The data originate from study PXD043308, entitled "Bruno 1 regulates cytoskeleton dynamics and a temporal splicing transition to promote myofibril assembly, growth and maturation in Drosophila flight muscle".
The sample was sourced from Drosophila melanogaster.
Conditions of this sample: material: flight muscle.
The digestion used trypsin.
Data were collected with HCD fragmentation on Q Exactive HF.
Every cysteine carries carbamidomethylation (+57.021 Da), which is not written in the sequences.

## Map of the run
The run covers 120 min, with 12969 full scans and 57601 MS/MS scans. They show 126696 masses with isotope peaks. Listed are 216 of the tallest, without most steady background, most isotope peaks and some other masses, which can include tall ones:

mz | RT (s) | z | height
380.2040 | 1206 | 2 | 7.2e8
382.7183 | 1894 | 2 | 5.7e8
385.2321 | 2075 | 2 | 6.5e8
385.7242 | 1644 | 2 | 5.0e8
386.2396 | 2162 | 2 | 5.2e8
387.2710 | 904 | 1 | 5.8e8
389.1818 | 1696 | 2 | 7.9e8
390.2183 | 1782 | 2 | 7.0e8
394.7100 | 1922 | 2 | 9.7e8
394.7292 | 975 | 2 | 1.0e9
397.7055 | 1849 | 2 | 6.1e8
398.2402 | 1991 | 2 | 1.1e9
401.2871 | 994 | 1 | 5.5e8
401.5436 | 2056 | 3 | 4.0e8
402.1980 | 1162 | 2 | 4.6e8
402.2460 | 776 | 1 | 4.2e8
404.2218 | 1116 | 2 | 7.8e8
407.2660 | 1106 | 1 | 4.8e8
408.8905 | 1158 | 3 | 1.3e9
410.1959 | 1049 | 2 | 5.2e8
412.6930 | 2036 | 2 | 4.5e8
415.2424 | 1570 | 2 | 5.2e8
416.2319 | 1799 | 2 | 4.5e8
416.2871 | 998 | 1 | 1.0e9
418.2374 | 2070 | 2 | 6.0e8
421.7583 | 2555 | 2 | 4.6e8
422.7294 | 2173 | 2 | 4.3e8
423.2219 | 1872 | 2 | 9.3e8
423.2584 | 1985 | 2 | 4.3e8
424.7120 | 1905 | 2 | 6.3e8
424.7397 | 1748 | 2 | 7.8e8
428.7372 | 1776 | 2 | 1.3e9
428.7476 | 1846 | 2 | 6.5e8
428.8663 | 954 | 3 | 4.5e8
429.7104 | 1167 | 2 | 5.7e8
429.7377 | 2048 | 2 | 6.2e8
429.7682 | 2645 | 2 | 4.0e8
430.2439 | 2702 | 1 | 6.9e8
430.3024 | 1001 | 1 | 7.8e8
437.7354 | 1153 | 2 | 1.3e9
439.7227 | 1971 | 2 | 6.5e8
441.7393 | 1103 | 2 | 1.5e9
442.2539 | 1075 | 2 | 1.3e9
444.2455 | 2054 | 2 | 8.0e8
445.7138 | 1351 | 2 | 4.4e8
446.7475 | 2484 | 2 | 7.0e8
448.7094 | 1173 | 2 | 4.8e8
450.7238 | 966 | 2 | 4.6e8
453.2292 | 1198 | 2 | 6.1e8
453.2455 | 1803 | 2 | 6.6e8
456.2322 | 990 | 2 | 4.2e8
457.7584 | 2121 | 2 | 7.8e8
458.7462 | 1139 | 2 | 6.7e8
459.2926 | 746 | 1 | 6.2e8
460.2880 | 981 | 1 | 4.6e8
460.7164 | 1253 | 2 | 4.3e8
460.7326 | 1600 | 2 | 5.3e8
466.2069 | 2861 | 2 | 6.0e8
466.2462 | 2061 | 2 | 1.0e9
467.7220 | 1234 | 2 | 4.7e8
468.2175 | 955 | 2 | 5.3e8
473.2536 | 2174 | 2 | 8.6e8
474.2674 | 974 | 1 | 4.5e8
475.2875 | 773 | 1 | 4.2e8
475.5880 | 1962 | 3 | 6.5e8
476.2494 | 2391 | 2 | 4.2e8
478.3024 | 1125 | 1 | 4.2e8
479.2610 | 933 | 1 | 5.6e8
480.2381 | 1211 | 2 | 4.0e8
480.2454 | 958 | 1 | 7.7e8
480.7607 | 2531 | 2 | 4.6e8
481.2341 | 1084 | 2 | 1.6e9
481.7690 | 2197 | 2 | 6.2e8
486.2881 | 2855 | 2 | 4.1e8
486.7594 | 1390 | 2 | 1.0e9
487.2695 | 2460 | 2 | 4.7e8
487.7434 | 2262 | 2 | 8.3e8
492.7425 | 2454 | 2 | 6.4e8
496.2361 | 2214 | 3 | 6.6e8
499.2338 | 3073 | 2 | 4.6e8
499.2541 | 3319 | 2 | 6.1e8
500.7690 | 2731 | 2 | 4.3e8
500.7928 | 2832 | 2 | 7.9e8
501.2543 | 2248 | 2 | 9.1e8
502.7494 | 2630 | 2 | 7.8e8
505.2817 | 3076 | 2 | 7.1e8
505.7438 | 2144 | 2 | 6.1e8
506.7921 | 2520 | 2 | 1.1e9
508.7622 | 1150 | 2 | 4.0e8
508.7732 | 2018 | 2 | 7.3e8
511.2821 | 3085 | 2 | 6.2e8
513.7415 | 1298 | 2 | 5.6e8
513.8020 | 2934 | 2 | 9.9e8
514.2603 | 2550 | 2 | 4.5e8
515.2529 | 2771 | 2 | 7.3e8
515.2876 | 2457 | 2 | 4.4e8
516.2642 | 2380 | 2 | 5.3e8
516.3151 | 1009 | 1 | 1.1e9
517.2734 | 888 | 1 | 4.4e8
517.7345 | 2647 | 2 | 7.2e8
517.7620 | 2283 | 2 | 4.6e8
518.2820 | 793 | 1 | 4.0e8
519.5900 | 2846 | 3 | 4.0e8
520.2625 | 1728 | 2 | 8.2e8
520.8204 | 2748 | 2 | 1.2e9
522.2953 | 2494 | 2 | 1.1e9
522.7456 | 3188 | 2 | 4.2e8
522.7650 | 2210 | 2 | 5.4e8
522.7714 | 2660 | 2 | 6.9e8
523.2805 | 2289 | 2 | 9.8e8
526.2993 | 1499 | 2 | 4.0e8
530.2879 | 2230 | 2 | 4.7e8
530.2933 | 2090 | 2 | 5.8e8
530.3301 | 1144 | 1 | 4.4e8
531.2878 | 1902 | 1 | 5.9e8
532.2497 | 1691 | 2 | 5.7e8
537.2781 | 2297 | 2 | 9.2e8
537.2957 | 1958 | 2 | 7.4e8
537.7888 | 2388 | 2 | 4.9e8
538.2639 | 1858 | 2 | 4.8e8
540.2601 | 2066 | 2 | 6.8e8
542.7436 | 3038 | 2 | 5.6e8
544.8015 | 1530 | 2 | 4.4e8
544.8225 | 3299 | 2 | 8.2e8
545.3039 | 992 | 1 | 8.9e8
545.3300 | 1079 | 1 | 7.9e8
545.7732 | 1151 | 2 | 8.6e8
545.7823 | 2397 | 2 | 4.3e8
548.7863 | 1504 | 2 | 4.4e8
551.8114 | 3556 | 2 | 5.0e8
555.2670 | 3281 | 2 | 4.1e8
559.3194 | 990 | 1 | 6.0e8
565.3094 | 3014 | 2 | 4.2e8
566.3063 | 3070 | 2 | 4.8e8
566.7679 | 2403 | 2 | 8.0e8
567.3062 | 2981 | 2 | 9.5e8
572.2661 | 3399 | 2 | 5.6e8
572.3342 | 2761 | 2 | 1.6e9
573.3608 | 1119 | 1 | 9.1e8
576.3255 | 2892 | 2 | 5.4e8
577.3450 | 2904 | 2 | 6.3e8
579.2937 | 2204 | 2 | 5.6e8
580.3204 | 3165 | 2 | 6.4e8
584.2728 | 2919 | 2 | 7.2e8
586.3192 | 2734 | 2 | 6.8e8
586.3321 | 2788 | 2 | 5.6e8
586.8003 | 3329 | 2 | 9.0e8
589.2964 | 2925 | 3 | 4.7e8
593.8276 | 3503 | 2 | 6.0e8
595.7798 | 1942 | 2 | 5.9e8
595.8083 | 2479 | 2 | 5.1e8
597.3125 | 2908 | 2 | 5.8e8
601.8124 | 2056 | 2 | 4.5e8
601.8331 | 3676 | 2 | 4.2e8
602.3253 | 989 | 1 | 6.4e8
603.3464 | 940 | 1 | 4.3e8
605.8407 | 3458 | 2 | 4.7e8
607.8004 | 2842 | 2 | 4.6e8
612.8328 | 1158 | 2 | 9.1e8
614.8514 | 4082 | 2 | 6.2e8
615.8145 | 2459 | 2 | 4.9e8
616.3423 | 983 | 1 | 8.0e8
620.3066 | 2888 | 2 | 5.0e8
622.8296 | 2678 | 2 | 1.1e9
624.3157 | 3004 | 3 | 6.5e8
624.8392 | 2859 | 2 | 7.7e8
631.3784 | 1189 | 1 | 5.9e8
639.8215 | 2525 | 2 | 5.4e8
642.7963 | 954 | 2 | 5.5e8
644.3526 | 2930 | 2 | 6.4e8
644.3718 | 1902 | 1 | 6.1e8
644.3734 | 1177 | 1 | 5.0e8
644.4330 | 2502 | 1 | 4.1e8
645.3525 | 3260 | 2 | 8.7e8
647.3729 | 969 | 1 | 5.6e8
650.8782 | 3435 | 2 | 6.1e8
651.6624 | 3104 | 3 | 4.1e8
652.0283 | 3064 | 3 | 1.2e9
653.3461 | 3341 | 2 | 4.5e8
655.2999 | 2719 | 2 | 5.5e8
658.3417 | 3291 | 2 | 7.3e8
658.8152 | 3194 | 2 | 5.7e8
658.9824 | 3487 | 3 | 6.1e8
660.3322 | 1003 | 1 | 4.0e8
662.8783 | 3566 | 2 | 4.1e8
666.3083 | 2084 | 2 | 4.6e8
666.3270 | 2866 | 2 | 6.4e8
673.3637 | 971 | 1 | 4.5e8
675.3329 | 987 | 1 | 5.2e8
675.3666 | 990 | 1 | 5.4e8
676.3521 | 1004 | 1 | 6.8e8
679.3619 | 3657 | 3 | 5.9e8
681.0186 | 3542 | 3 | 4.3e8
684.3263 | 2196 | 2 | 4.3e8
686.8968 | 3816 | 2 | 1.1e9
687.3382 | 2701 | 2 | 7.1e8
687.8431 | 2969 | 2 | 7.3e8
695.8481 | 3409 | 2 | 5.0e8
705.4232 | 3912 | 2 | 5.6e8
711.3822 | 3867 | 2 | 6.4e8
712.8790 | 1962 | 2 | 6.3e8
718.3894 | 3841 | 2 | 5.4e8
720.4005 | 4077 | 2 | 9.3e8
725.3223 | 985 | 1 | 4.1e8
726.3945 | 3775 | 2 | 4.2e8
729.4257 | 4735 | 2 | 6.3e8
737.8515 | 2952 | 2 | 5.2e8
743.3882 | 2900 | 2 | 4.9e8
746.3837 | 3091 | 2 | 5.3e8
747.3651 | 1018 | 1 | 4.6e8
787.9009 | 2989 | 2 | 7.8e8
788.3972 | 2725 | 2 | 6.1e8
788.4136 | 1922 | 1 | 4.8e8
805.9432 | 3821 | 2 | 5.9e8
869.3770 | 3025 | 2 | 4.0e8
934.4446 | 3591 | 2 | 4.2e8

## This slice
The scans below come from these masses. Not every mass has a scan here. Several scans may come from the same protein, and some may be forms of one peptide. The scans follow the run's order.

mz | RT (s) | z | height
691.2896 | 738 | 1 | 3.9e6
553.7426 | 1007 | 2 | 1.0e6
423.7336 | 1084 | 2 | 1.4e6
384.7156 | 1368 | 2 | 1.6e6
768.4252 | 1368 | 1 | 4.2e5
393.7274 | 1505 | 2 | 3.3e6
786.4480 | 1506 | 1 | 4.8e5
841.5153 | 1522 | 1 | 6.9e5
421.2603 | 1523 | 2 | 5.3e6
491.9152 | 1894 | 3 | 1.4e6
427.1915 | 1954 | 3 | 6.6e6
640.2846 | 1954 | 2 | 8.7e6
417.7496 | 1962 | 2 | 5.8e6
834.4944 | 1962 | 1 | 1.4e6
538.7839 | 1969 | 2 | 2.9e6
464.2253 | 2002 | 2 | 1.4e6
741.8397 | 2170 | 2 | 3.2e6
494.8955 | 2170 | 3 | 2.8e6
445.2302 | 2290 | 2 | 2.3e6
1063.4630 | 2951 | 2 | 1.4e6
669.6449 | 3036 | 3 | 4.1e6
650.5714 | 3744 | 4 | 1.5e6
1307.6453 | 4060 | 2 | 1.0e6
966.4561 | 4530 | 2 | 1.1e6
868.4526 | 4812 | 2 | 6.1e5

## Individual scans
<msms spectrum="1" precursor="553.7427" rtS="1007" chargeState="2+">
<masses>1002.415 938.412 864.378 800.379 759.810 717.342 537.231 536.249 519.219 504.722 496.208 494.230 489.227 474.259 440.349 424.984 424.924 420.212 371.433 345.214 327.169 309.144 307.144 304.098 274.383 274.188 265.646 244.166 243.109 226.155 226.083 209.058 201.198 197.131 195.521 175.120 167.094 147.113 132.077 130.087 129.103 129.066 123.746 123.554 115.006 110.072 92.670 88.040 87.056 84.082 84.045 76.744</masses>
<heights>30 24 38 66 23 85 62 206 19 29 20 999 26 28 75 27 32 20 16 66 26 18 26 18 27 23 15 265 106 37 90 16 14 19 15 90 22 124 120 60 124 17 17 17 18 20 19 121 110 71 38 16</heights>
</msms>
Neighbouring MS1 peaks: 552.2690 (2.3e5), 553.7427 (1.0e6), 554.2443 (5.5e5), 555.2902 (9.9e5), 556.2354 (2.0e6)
Assignments:
147.113,y1+
244.166,y2+
345.214,y3+
474.259,y4+
717.342,y6+
864.378,y7+
243.109,b2+
129.103,y1-H2O+
130.087,y1-NH3+
226.155,y2-H2O+
800.379,y7-CH4SO+
226.083,b2-NH3+
87.056,a1+
84.045,E-H2O immonium
84.082,K-NH3 immonium
Sequence: NQM[Oxidation]NEETPK, 0.99
Protein: Large ribosomal subunit protein uL10m (mRpL10, Q9VPL3)

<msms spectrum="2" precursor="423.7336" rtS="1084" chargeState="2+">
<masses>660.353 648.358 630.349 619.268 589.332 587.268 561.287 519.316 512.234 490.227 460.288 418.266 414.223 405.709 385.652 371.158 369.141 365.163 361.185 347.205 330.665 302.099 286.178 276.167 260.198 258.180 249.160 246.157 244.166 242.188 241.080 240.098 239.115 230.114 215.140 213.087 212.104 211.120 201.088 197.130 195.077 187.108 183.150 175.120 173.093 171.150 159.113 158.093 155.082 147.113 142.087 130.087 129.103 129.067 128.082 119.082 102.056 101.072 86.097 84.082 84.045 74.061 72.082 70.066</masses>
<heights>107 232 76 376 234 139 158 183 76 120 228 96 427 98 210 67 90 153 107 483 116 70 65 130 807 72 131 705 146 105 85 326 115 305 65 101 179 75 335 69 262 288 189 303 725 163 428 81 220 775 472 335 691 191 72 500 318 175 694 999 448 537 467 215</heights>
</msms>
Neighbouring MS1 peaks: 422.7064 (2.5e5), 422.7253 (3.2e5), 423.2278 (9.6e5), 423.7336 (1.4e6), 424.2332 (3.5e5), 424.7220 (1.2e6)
Assignments:
147.113,y1+
260.198,y2+
561.287,y5+
173.093,b2+
286.178,b3+
587.268,b6+
129.103,y1-H2O+
130.087,y1-NH3+
242.188,y2-H2O+
155.082,b2-H2O+
74.061,a1+
258.180,a3+
302.099,internal DGE
84.045,E-H2O immonium
84.082,K-NH3 immonium
86.097,L/I immonium
102.056,E immonium
Sequence: TALDGELK, 0.95
Protein: Protein kintoun (Nop17l, Q0E9G3)

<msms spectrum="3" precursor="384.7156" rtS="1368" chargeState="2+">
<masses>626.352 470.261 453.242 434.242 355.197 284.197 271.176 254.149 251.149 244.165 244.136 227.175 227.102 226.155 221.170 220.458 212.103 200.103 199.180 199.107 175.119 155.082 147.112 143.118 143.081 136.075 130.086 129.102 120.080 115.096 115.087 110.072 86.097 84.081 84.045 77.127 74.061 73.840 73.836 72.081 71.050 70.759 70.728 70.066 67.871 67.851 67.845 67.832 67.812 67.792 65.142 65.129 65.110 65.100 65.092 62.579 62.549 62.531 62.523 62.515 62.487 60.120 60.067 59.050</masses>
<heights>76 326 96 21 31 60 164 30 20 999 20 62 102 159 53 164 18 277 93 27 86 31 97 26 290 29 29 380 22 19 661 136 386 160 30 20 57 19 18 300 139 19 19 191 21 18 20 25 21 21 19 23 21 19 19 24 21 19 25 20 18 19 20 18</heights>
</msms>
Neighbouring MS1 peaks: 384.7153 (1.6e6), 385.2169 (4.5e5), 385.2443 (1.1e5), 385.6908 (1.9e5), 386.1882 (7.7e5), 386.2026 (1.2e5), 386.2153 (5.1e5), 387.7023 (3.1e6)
Assignments:
147.112,y1+
244.165,y2+
470.261,y4+
626.352,y6+
143.081,b2+
200.103,b3+
129.102,y1-H2O+
130.086,y1-NH3+
226.155,y2-H2O+
355.197,y3-H2O+
115.087,a2+
199.107,internal PE-CO
227.102,internal PE
254.149,internal GVP
70.066,P immonium
72.081,V immonium
84.045,E-H2O immonium
84.081,K-NH3 immonium
Sequence: AAGVPEPK, 0.99
Protein: Neuroglian (Nrg, P20241)

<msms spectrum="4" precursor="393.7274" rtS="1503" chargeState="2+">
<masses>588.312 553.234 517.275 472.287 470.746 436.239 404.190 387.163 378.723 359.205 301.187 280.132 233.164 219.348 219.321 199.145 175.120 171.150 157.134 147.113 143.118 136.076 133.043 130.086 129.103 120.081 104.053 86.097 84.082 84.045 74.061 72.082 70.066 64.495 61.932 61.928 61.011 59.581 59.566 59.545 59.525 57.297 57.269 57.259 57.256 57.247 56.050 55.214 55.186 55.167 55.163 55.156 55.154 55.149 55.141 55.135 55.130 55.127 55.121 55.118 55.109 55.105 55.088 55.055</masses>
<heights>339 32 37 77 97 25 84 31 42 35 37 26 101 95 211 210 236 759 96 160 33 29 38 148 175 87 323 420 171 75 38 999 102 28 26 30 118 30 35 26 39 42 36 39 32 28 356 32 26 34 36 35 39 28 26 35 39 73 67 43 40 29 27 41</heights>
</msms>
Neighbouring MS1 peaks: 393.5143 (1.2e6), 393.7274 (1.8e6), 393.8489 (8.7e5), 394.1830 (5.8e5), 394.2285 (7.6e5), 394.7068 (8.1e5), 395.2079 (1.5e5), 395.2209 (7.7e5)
Assignments:
175.120,y1+
404.190,y3+
517.275,y4+
588.312,y5+
199.145,b2+
387.163,y3-NH3+
171.150,a2+
72.082,V immonium
86.097,L/I immonium
Sequence: VVAINDR, 0.85
Protein: Neuroglian (Nrg, P20241)

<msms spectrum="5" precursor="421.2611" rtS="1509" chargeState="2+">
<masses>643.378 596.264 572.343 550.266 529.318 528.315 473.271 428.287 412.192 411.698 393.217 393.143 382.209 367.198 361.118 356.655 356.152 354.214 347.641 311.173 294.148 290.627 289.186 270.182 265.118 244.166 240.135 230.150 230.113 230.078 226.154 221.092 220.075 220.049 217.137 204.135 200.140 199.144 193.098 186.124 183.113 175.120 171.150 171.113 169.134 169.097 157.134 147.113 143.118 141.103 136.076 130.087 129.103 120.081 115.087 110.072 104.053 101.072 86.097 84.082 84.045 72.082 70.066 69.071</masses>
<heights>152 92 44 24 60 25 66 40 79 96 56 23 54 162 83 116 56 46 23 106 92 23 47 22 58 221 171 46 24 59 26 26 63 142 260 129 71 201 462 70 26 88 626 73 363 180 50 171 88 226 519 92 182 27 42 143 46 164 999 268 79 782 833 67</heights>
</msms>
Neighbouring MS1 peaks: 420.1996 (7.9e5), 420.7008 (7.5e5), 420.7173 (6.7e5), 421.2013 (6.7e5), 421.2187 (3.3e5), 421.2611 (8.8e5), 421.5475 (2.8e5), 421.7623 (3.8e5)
Assignments:
147.113,y1+
244.166,y2+
473.271,y4+
572.343,y5+
643.378,y6+
199.144,b2+
270.182,b3+
129.103,y1-H2O+
130.087,y1-NH3+
226.154,y2-H2O+
354.214,y3-H2O+
171.150,a2+
70.066,P immonium
72.082,V immonium
84.045,Q-NH3 immonium
84.082,K-NH3 immonium
101.072,Q immonium
Sequence: VVAVTQPK, 0.99
Protein: Large ribosomal subunit protein uL10m (mRpL10, Q9VPL3)

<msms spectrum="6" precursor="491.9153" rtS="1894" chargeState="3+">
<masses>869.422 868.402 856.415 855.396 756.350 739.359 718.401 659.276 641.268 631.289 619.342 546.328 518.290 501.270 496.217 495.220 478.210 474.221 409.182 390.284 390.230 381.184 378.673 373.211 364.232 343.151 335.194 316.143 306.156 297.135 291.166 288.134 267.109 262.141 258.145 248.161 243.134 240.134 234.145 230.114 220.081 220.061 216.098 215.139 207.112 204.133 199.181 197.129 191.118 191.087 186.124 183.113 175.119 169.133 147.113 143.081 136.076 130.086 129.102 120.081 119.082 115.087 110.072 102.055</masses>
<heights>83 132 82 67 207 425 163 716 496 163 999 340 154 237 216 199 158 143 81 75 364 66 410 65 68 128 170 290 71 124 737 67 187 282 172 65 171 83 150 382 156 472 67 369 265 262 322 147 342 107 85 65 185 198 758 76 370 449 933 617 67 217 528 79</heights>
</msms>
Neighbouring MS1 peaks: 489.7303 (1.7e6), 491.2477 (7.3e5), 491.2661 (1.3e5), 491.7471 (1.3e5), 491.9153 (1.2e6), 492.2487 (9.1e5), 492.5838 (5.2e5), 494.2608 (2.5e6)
Assignments:
147.113,y1+
204.133,y2+
291.166,y3+
390.230,y4+
518.290,y5+
619.342,y6+
718.401,y7+
143.081,b2+
409.182,b4+
496.217,b5+
659.276,b6+
378.673,b7++
855.396,b8+
129.102,y1-H2O+
130.086,y1-NH3+
186.124,y2-H2O+
373.211,y4-NH3+
501.270,y5-NH3+
478.210,b5-H2O+
641.268,b6-H2O+
115.087,a2+
381.184,a4+
169.133,internal PV-CO
197.129,internal PV
230.114,internal TQ
267.109,internal EH
102.055,E immonium
110.072,H immonium
136.076,Y immonium
Sequence: AAEHSYPVTQVSGK, 0.99
Protein: LD36566p (CG1532, Q7K0S8)

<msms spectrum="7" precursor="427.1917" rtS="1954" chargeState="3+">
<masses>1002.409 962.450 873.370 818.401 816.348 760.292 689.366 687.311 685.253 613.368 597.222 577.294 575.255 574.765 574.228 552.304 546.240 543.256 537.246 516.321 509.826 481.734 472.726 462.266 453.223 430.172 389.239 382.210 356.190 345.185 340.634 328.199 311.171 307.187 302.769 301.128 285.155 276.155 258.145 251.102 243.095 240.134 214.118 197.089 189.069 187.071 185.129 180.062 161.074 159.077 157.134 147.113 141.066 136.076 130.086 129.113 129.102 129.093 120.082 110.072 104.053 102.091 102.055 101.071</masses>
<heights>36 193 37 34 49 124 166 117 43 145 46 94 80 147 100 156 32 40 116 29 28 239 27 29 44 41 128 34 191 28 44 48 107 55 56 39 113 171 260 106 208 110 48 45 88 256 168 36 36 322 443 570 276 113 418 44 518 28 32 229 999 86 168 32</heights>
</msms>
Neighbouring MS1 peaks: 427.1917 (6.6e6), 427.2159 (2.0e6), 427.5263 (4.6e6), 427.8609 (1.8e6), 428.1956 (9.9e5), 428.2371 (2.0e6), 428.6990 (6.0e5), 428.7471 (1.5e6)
Assignments:
147.113,y1+
276.155,y2+
389.239,y3+
552.304,y4+
689.366,y5+
345.185,y5++
818.401,y6+
453.223,y7++
962.450,y8+
481.734,y8++
574.765,y10++
189.069,b2+
129.102,y1-H2O+
130.086,y1-NH3+
258.145,y2-H2O+
472.726,y8-H2O++
537.246,y9-H2O++
161.074,a2+
159.077,internal GE-CO
187.071,internal GE
301.128,internal HY
430.172,internal EHY
543.256,internal EHYI
102.055,E immonium
104.053,M immonium
110.072,H immonium
136.076,Y immonium
Sequence: MGEGSEHYIEK, 0.99
Protein: Neuroglian (Nrg, P20241)

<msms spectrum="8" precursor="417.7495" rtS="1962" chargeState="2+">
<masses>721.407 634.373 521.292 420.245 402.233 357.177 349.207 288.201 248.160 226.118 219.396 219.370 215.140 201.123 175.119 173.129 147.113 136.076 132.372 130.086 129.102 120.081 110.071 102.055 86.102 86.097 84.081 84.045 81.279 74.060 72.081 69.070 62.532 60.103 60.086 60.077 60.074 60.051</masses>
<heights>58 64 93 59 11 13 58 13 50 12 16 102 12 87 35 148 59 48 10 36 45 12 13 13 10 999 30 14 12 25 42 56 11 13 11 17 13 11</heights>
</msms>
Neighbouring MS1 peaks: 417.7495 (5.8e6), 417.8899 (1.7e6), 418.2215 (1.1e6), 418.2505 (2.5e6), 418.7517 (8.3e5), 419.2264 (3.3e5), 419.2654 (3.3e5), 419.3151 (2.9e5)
Assignments:
147.113,y1+
248.160,y2+
349.207,y3+
420.245,y4+
521.292,y5+
634.373,y6+
721.407,y7+
201.123,b2+
129.102,y1-H2O+
130.086,y1-NH3+
402.233,y4-H2O+
173.129,a2+
215.140,internal IT
74.060,T immonium
84.081,K-NH3 immonium
86.097,L/I immonium
Sequence: ISITATTK, 0.99
Protein: Neuroglian (Nrg, P20241)

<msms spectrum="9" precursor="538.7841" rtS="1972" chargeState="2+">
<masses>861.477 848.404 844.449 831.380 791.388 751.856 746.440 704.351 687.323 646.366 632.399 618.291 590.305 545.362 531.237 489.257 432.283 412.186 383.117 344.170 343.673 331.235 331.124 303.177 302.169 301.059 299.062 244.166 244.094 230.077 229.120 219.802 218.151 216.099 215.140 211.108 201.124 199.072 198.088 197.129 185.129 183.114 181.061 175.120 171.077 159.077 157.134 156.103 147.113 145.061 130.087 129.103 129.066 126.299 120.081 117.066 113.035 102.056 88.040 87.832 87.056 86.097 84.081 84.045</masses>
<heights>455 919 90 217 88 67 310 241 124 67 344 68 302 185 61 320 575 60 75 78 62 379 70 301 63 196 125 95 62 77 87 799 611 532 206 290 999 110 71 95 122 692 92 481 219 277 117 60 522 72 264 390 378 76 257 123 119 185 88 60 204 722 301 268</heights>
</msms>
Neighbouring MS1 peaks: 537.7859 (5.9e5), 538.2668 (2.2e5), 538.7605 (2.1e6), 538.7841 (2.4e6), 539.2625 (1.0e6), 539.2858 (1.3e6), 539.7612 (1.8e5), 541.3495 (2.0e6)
Assignments:
147.113,y1+
218.151,y2+
331.235,y3+
432.283,y4+
545.362,y5+
632.399,y6+
746.440,y7+
861.477,y8+
216.099,b2+
331.124,b3+
129.103,y1-H2O+
130.087,y1-NH3+
201.124,y2-NH3+
844.449,y8-NH3+
198.088,b2-H2O+
199.072,b2-NH3+
84.081,K-NH3 immonium
86.097,L/I immonium
87.056,N immonium
88.040,D immonium
Sequence: TNDNSLTIAK, 0.99
Protein: Neuroglian (Nrg, P20241)

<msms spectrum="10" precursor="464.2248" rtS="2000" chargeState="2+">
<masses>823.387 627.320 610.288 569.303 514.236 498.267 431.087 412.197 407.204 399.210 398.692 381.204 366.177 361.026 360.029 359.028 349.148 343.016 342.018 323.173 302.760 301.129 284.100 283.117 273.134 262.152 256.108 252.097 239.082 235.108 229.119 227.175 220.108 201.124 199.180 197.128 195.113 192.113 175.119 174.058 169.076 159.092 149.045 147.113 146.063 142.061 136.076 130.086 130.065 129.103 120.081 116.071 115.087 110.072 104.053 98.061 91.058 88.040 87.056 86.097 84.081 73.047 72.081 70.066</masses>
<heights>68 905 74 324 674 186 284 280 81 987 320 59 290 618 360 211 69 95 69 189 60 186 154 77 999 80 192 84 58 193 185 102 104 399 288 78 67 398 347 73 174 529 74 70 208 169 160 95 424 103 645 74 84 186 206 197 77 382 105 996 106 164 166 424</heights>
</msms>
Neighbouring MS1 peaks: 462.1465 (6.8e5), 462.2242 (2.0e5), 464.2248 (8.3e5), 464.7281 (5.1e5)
Assignments:
175.119,y1+
262.152,y2+
399.210,y3+
514.236,y4+
627.320,y5+
407.204,y6++
301.129,b2+
381.204,y3-H2O+
398.692,y6-NH3++
283.117,b2-H2O+
284.100,b2-NH3+
87.056,a1+
273.134,a2+
201.124,internal LD-CO
229.119,internal LD
366.177,internal LDH
86.097,L/I immonium
88.040,D immonium
110.072,H immonium
159.092,W immonium
Sequence: NWLDHSR, 0.99
Protein: Large ribosomal subunit protein uL10m (mRpL10, Q9VPL3)

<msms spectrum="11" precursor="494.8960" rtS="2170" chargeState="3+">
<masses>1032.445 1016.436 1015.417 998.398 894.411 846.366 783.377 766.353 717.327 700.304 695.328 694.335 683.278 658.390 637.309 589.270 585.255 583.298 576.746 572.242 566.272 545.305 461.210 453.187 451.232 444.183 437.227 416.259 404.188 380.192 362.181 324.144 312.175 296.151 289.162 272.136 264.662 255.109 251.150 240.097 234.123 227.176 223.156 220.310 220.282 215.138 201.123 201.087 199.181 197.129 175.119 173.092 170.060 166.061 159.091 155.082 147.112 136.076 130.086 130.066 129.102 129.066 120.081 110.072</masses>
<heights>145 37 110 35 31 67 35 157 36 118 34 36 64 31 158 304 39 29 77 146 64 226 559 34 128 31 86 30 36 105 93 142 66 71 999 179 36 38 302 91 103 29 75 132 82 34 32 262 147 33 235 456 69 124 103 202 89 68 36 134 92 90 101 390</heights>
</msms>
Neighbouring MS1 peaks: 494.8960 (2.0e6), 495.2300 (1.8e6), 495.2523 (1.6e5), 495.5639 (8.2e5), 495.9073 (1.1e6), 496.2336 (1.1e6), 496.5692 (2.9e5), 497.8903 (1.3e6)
Assignments:
175.119,y1+
289.162,y2+
404.188,y3+
461.210,y4+
589.270,y5+
717.327,y6+
846.366,y7+
1032.445,y8+
585.255,y9++
201.087,b2+
451.232,b4+
637.309,b5+
766.353,b6+
894.411,b7+
272.136,y2-NH3+
444.183,y4-NH3+
572.242,y5-NH3+
700.304,y6-NH3+
1015.417,y8-NH3+
576.746,y9-NH3++
173.092,a2+
223.156,internal IH-CO
251.150,internal IH
296.151,internal HW-CO
324.144,internal HW
362.181,internal EIH-H2O
380.192,internal EIH
437.227,internal IHW
453.187,internal HWE
566.272,internal EIHW
110.072,H immonium
159.091,W immonium
Sequence: AEIHWEQQGDNR, 0.99
Protein: Neuroglian (Nrg, P20241)

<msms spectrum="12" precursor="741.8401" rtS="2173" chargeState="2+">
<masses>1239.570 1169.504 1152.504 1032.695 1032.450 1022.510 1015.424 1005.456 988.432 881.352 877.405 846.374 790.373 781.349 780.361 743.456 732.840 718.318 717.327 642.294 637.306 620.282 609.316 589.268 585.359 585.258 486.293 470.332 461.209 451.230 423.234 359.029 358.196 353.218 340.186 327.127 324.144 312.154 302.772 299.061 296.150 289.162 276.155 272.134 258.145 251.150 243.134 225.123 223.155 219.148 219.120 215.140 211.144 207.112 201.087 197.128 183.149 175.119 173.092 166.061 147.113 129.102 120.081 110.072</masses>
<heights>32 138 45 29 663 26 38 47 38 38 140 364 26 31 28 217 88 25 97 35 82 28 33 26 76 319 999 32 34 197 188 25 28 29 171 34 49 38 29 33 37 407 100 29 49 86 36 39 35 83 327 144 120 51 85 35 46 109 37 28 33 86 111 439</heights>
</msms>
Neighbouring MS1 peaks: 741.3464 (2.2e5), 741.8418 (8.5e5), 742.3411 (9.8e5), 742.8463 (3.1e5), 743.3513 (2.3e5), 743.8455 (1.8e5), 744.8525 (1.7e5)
Same neutral mass as scan 11, in a different charge state and at about the same time. The peaks in common include that scan's y1+, y2+, y4+, y5+, y6+, y7+, y8+ and y9++.
Assignments:
175.119,y1+
289.162,y2+
461.209,y4+
589.268,y5+
717.327,y6+
846.374,y7+
1032.450,y8+
1169.504,y9+
585.258,y9++
201.087,b2+
451.230,b4+
637.306,b5+
272.134,y2-NH3+
1015.424,y8-NH3+
173.092,a2+
423.234,a4+
609.316,a5+
732.840,parent-H2O++
215.140,internal EI-CO
223.155,internal IH-CO
225.123,internal EI-H2O
243.134,internal EI
251.150,internal IH
296.150,internal HW-CO
324.144,internal HW
110.072,H immonium
Sequence: AEIHWEQQGDNR, 0.99
Protein: Neuroglian (Nrg, P20241)

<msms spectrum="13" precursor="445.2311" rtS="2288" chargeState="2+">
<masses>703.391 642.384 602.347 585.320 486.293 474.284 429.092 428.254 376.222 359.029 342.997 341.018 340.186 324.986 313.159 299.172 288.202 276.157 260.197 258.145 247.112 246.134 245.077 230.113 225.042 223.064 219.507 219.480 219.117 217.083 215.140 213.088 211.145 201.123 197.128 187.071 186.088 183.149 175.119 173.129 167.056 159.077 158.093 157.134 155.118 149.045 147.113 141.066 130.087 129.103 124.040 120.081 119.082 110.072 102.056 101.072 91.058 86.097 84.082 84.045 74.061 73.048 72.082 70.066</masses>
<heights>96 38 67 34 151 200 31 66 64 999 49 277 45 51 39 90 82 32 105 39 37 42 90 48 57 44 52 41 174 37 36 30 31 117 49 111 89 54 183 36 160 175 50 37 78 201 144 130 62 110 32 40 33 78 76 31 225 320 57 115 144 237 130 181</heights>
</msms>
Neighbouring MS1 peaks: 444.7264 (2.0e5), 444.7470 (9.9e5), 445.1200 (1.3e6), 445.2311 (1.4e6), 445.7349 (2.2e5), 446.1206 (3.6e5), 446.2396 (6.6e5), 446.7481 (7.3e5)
Assignments:
175.119,y1+
288.202,y2+
474.284,y3+
602.347,y4+
703.391,y5+
187.071,b2+
158.093,y1-NH3+
585.320,y4-NH3+
159.077,a2+
74.061,T immonium
84.045,E-H2O immonium
86.097,L/I immonium
101.072,Q immonium
102.056,E immonium
Sequence: GETQWIR, 0.98
Protein: Neuroglian (Nrg, P20241)

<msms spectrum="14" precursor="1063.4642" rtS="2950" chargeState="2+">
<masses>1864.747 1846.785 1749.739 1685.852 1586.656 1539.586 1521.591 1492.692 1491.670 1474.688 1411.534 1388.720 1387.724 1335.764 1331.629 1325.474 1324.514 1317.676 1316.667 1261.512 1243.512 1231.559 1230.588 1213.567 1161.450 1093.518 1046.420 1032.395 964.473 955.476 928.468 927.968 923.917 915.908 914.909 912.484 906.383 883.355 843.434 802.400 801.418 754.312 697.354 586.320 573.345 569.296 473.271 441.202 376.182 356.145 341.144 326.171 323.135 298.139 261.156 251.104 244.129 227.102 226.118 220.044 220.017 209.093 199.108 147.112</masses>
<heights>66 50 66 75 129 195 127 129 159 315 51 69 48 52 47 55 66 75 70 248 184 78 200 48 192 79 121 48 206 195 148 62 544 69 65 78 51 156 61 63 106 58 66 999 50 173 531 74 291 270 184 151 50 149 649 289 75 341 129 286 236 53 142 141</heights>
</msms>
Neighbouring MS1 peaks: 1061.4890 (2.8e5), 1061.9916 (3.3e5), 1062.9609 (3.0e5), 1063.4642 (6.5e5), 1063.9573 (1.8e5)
Assignments:
147.112,y1+
261.156,y2+
376.182,y3+
586.320,y5+
801.418,y7+
964.473,y8+
1093.518,y9+
1230.588,y10+
1491.670,y13+
923.917,y16++
1032.395,b9+
1161.450,b10+
1324.514,b11+
1411.534,b12+
1539.586,b13+
1749.739,b15+
1864.747,b16+
244.129,y2-NH3+
569.296,y5-NH3+
697.354,y6-NH3+
1213.567,y10-NH3+
914.909,y16-H2O++
1521.591,b13-H2O+
1846.785,b16-H2O+
251.104,a2+
199.108,internal PE-CO
209.093,internal PE-H2O
226.118,internal QP
227.102,internal PE
326.171,internal PLD
356.145,internal PEE
Sequence: DYPEEGGFHEYSQPLDNK picked at isotope +1, 0.99
Protein: Neuroglian (Nrg, P20241)

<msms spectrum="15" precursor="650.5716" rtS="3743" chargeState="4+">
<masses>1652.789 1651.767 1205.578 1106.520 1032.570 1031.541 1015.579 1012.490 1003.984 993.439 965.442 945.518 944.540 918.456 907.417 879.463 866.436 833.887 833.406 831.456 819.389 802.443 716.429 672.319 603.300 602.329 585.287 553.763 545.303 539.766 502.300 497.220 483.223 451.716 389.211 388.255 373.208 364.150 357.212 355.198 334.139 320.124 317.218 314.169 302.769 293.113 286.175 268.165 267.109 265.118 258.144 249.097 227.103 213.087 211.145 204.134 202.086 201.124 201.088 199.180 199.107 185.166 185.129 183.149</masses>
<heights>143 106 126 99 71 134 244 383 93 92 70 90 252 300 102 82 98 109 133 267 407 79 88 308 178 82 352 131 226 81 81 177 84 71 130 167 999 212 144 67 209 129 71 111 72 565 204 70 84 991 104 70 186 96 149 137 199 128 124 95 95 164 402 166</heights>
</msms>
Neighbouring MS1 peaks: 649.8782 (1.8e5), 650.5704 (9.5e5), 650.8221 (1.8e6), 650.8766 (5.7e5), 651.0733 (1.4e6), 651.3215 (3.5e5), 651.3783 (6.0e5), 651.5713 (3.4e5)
Assignments:
373.208,y3+
585.287,y5+
672.319,y6+
819.389,y7+
918.456,y8+
1031.541,y9+
833.887,y14++
907.417,y15++
1012.490,y17++
293.113,b2+
364.150,b3+
258.144,y2-H2O+
355.198,y3-H2O+
1003.984,y17-NH3++
265.118,a2+
183.149,internal PL-CO
185.129,internal AI
199.107,internal PE-CO
201.088,internal EA
211.145,internal PL
213.087,internal PD
227.103,internal PE
314.169,internal EAI
Sequence: YEAIVPLFHSNHCIVFSPDPEK, 0.99
Protein: Large ribosomal subunit protein uL10m (mRpL10, Q9VPL3)

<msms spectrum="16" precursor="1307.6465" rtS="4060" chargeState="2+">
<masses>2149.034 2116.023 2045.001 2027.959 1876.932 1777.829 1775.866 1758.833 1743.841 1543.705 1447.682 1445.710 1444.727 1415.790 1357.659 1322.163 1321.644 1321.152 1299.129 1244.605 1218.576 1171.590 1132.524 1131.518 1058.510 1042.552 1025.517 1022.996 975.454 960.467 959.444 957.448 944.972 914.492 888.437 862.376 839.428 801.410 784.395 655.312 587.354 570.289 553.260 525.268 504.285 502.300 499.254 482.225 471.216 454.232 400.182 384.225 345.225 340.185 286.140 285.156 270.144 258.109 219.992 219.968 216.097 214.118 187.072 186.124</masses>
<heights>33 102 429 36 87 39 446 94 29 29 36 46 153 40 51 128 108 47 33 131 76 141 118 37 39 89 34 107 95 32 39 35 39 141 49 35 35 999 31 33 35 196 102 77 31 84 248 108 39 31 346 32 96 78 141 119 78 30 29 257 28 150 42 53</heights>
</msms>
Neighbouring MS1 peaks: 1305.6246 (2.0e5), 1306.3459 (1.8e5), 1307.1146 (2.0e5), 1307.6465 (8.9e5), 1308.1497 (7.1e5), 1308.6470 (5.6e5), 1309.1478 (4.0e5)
Assignments:
502.300,y5+
801.410,y8+
914.492,y9+
1042.552,y10+
1171.590,y11+
1357.659,y12+
1444.727,y13+
1775.866,y16+
888.437,y16++
1876.932,y17+
2045.001,y19+
1022.996,y19++
2116.023,y20+
1058.510,y20++
187.072,b2+
286.140,b3+
400.182,b4+
499.254,b5+
570.289,b6+
839.428,b9+
784.395,y8-NH3+
1025.517,y10-NH3+
1758.833,y16-NH3+
2027.959,y19-NH3+
482.225,b5-NH3+
553.260,b6-NH3+
1299.129,parent-NH3++
186.124,internal VN-CO
214.118,internal VN
258.109,internal EQ
270.144,internal PAT
285.156,internal AVN
384.225,internal AVNV
454.232,internal PATPS
Sequence: DAVNVAPATPSFSWEQLPSDNGLAK, 0.99
Protein: Neuroglian (Nrg, P20241)

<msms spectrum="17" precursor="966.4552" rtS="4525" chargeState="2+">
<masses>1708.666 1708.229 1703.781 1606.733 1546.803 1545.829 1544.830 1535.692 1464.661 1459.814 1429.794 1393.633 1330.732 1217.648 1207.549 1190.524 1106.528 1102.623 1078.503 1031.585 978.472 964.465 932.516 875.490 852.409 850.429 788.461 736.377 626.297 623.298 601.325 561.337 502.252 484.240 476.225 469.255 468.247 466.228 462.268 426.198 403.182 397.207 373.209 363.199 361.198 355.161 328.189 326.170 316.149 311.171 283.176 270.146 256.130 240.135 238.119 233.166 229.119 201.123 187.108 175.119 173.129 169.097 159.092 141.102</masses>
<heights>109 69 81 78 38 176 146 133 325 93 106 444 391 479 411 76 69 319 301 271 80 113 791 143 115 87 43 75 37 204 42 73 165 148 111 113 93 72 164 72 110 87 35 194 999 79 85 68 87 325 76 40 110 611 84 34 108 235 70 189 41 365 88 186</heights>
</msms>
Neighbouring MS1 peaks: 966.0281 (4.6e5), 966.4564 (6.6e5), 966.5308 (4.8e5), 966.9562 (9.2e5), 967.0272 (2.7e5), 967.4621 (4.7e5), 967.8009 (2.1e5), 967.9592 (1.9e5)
Assignments:
175.119,y1+
361.198,y2+
476.225,y3+
623.298,y4+
736.377,y5+
850.429,y6+
964.465,y7+
1078.503,y8+
1207.549,y9+
1393.633,y10+
1464.661,y11+
1535.692,y12+
1606.733,y13+
1703.781,y14+
852.409,y14++
229.119,b2+
326.170,b3+
397.207,b4+
468.247,b5+
1190.524,y9-NH3+
201.123,a2+
240.135,internal PAA
311.171,internal PAAA
626.297,internal PAAAWE
159.092,W immonium
Sequence: DIPAAAWENNNIFDWR, 0.99
Protein: Neuroglian (Nrg, P20241)
Another precursor seems to contribute: VSSIDVLDAVGSNIVVSTR, 2+, precursor 966.02. Ions: b2+ 187.108, y3+ 363.199, y4+ 462.268, b5+ 502.252, y5+ 561.337, y7+ 788.461, y8+ 875.490, y9+ 932.516, y10+ 1031.585, y11+ 1102.623, y12+ 1217.648, y13+ 1330.732, y14+ 1429.794, y15+ 1544.830

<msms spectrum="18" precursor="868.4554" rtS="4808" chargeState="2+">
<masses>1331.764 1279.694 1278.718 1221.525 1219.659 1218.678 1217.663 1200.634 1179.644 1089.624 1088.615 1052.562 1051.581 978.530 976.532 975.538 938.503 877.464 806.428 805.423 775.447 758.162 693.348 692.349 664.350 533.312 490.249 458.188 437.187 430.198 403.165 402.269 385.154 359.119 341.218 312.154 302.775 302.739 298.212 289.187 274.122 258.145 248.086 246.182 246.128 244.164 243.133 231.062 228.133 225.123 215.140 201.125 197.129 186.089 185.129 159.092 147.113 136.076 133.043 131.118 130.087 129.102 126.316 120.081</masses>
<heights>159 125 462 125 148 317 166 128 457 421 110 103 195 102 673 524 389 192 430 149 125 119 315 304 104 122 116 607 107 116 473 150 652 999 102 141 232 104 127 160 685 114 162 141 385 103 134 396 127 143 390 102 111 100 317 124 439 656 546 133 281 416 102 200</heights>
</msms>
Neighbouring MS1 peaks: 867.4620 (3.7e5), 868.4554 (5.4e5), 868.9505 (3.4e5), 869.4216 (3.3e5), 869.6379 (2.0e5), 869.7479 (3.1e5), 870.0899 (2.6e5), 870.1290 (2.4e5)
Assignments:
147.113,y1+
289.187,y3+
402.269,y4+
533.312,y5+
775.447,y7+
938.503,y8+
1051.581,y9+
1179.644,y10+
1278.718,y11+
231.062,b2+
359.119,b3+
458.188,b4+
129.102,y1-H2O+
130.087,y1-NH3+
201.125,y2-NH3+
341.218,internal VQL
136.076,Y immonium
Sequence: DDQVVQLYELMLAAK, 0.99
Protein: Succinate dehydrogenase assembly factor 3, mitochondrial (Sdhaf3, Q8SZ16)
Another precursor seems to contribute: ELCIELGLITTDEVK, 2+, precursor 866.96. Ions: b2+ 243.133, y2+ 246.182, b3+ 403.165, y4+ 490.249, y6+ 692.349, y9+ 975.538, y10+ 1088.615, y11+ 1217.663

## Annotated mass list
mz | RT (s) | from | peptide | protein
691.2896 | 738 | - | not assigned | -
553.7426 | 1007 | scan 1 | NQM[Oxidation]NEETPK | mRpL10
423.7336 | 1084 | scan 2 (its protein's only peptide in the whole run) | TALDGELK | Nop17l (rests on one peptide)
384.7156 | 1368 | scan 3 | AAGVPEPK | Nrg
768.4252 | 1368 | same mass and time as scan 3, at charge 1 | AAGVPEPK | Nrg
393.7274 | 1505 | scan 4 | VVAINDR | Nrg
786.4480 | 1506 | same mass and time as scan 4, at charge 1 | VVAINDR | Nrg
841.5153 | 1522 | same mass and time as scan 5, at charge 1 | VVAVTQPK | mRpL10
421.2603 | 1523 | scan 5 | VVAVTQPK | mRpL10
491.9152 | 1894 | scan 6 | AAEHSYPVTQVSGK | LD36566p (Q7K0S8)
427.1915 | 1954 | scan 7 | MGEGSEHYIEK | Nrg
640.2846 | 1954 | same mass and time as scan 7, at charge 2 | MGEGSEHYIEK | Nrg
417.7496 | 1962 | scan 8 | ISITATTK | Nrg
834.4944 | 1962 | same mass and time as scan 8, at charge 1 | ISITATTK | Nrg
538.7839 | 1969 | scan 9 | TNDNSLTIAK | Nrg
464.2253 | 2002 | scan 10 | NWLDHSR | mRpL10
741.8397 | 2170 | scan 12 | AEIHWEQQGDNR | Nrg
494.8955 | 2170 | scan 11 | AEIHWEQQGDNR | Nrg
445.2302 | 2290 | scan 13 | GETQWIR | Nrg
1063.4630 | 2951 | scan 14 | DYPEEGGFHEYSQPLDNK picked at isotope +1 | Nrg
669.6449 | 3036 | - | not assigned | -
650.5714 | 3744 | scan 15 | YEAIVPLFHSNHCIVFSPDPEK | mRpL10
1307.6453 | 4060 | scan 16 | DAVNVAPATPSFSWEQLPSDNGLAK | Nrg
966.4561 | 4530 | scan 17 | DIPAAAWENNNIFDWR | Nrg
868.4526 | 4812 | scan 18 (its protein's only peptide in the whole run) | DDQVVQLYELMLAAK | Sdhaf3 (rests on one peptide)

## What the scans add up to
- Scans 1, 5, 10 and 15: 4 peptides of Large ribosomal subunit protein uL10m (mRpL10, Q9VPL3). These scans cover residues 43-50, 86-92, 138-159 and 238-246 of its 248 residues.
- Scans 3, 4, 7, 8, 9, 11, 12, 13, 14, 16 and 17: 10 peptides of Neuroglian (Nrg, P20241). These scans cover residues 362-369, 574-583, 630-641, 756-771, 790-796, 993-1011, 1016-1040, 1065-1071 and 1175-1192 of its 1302 residues.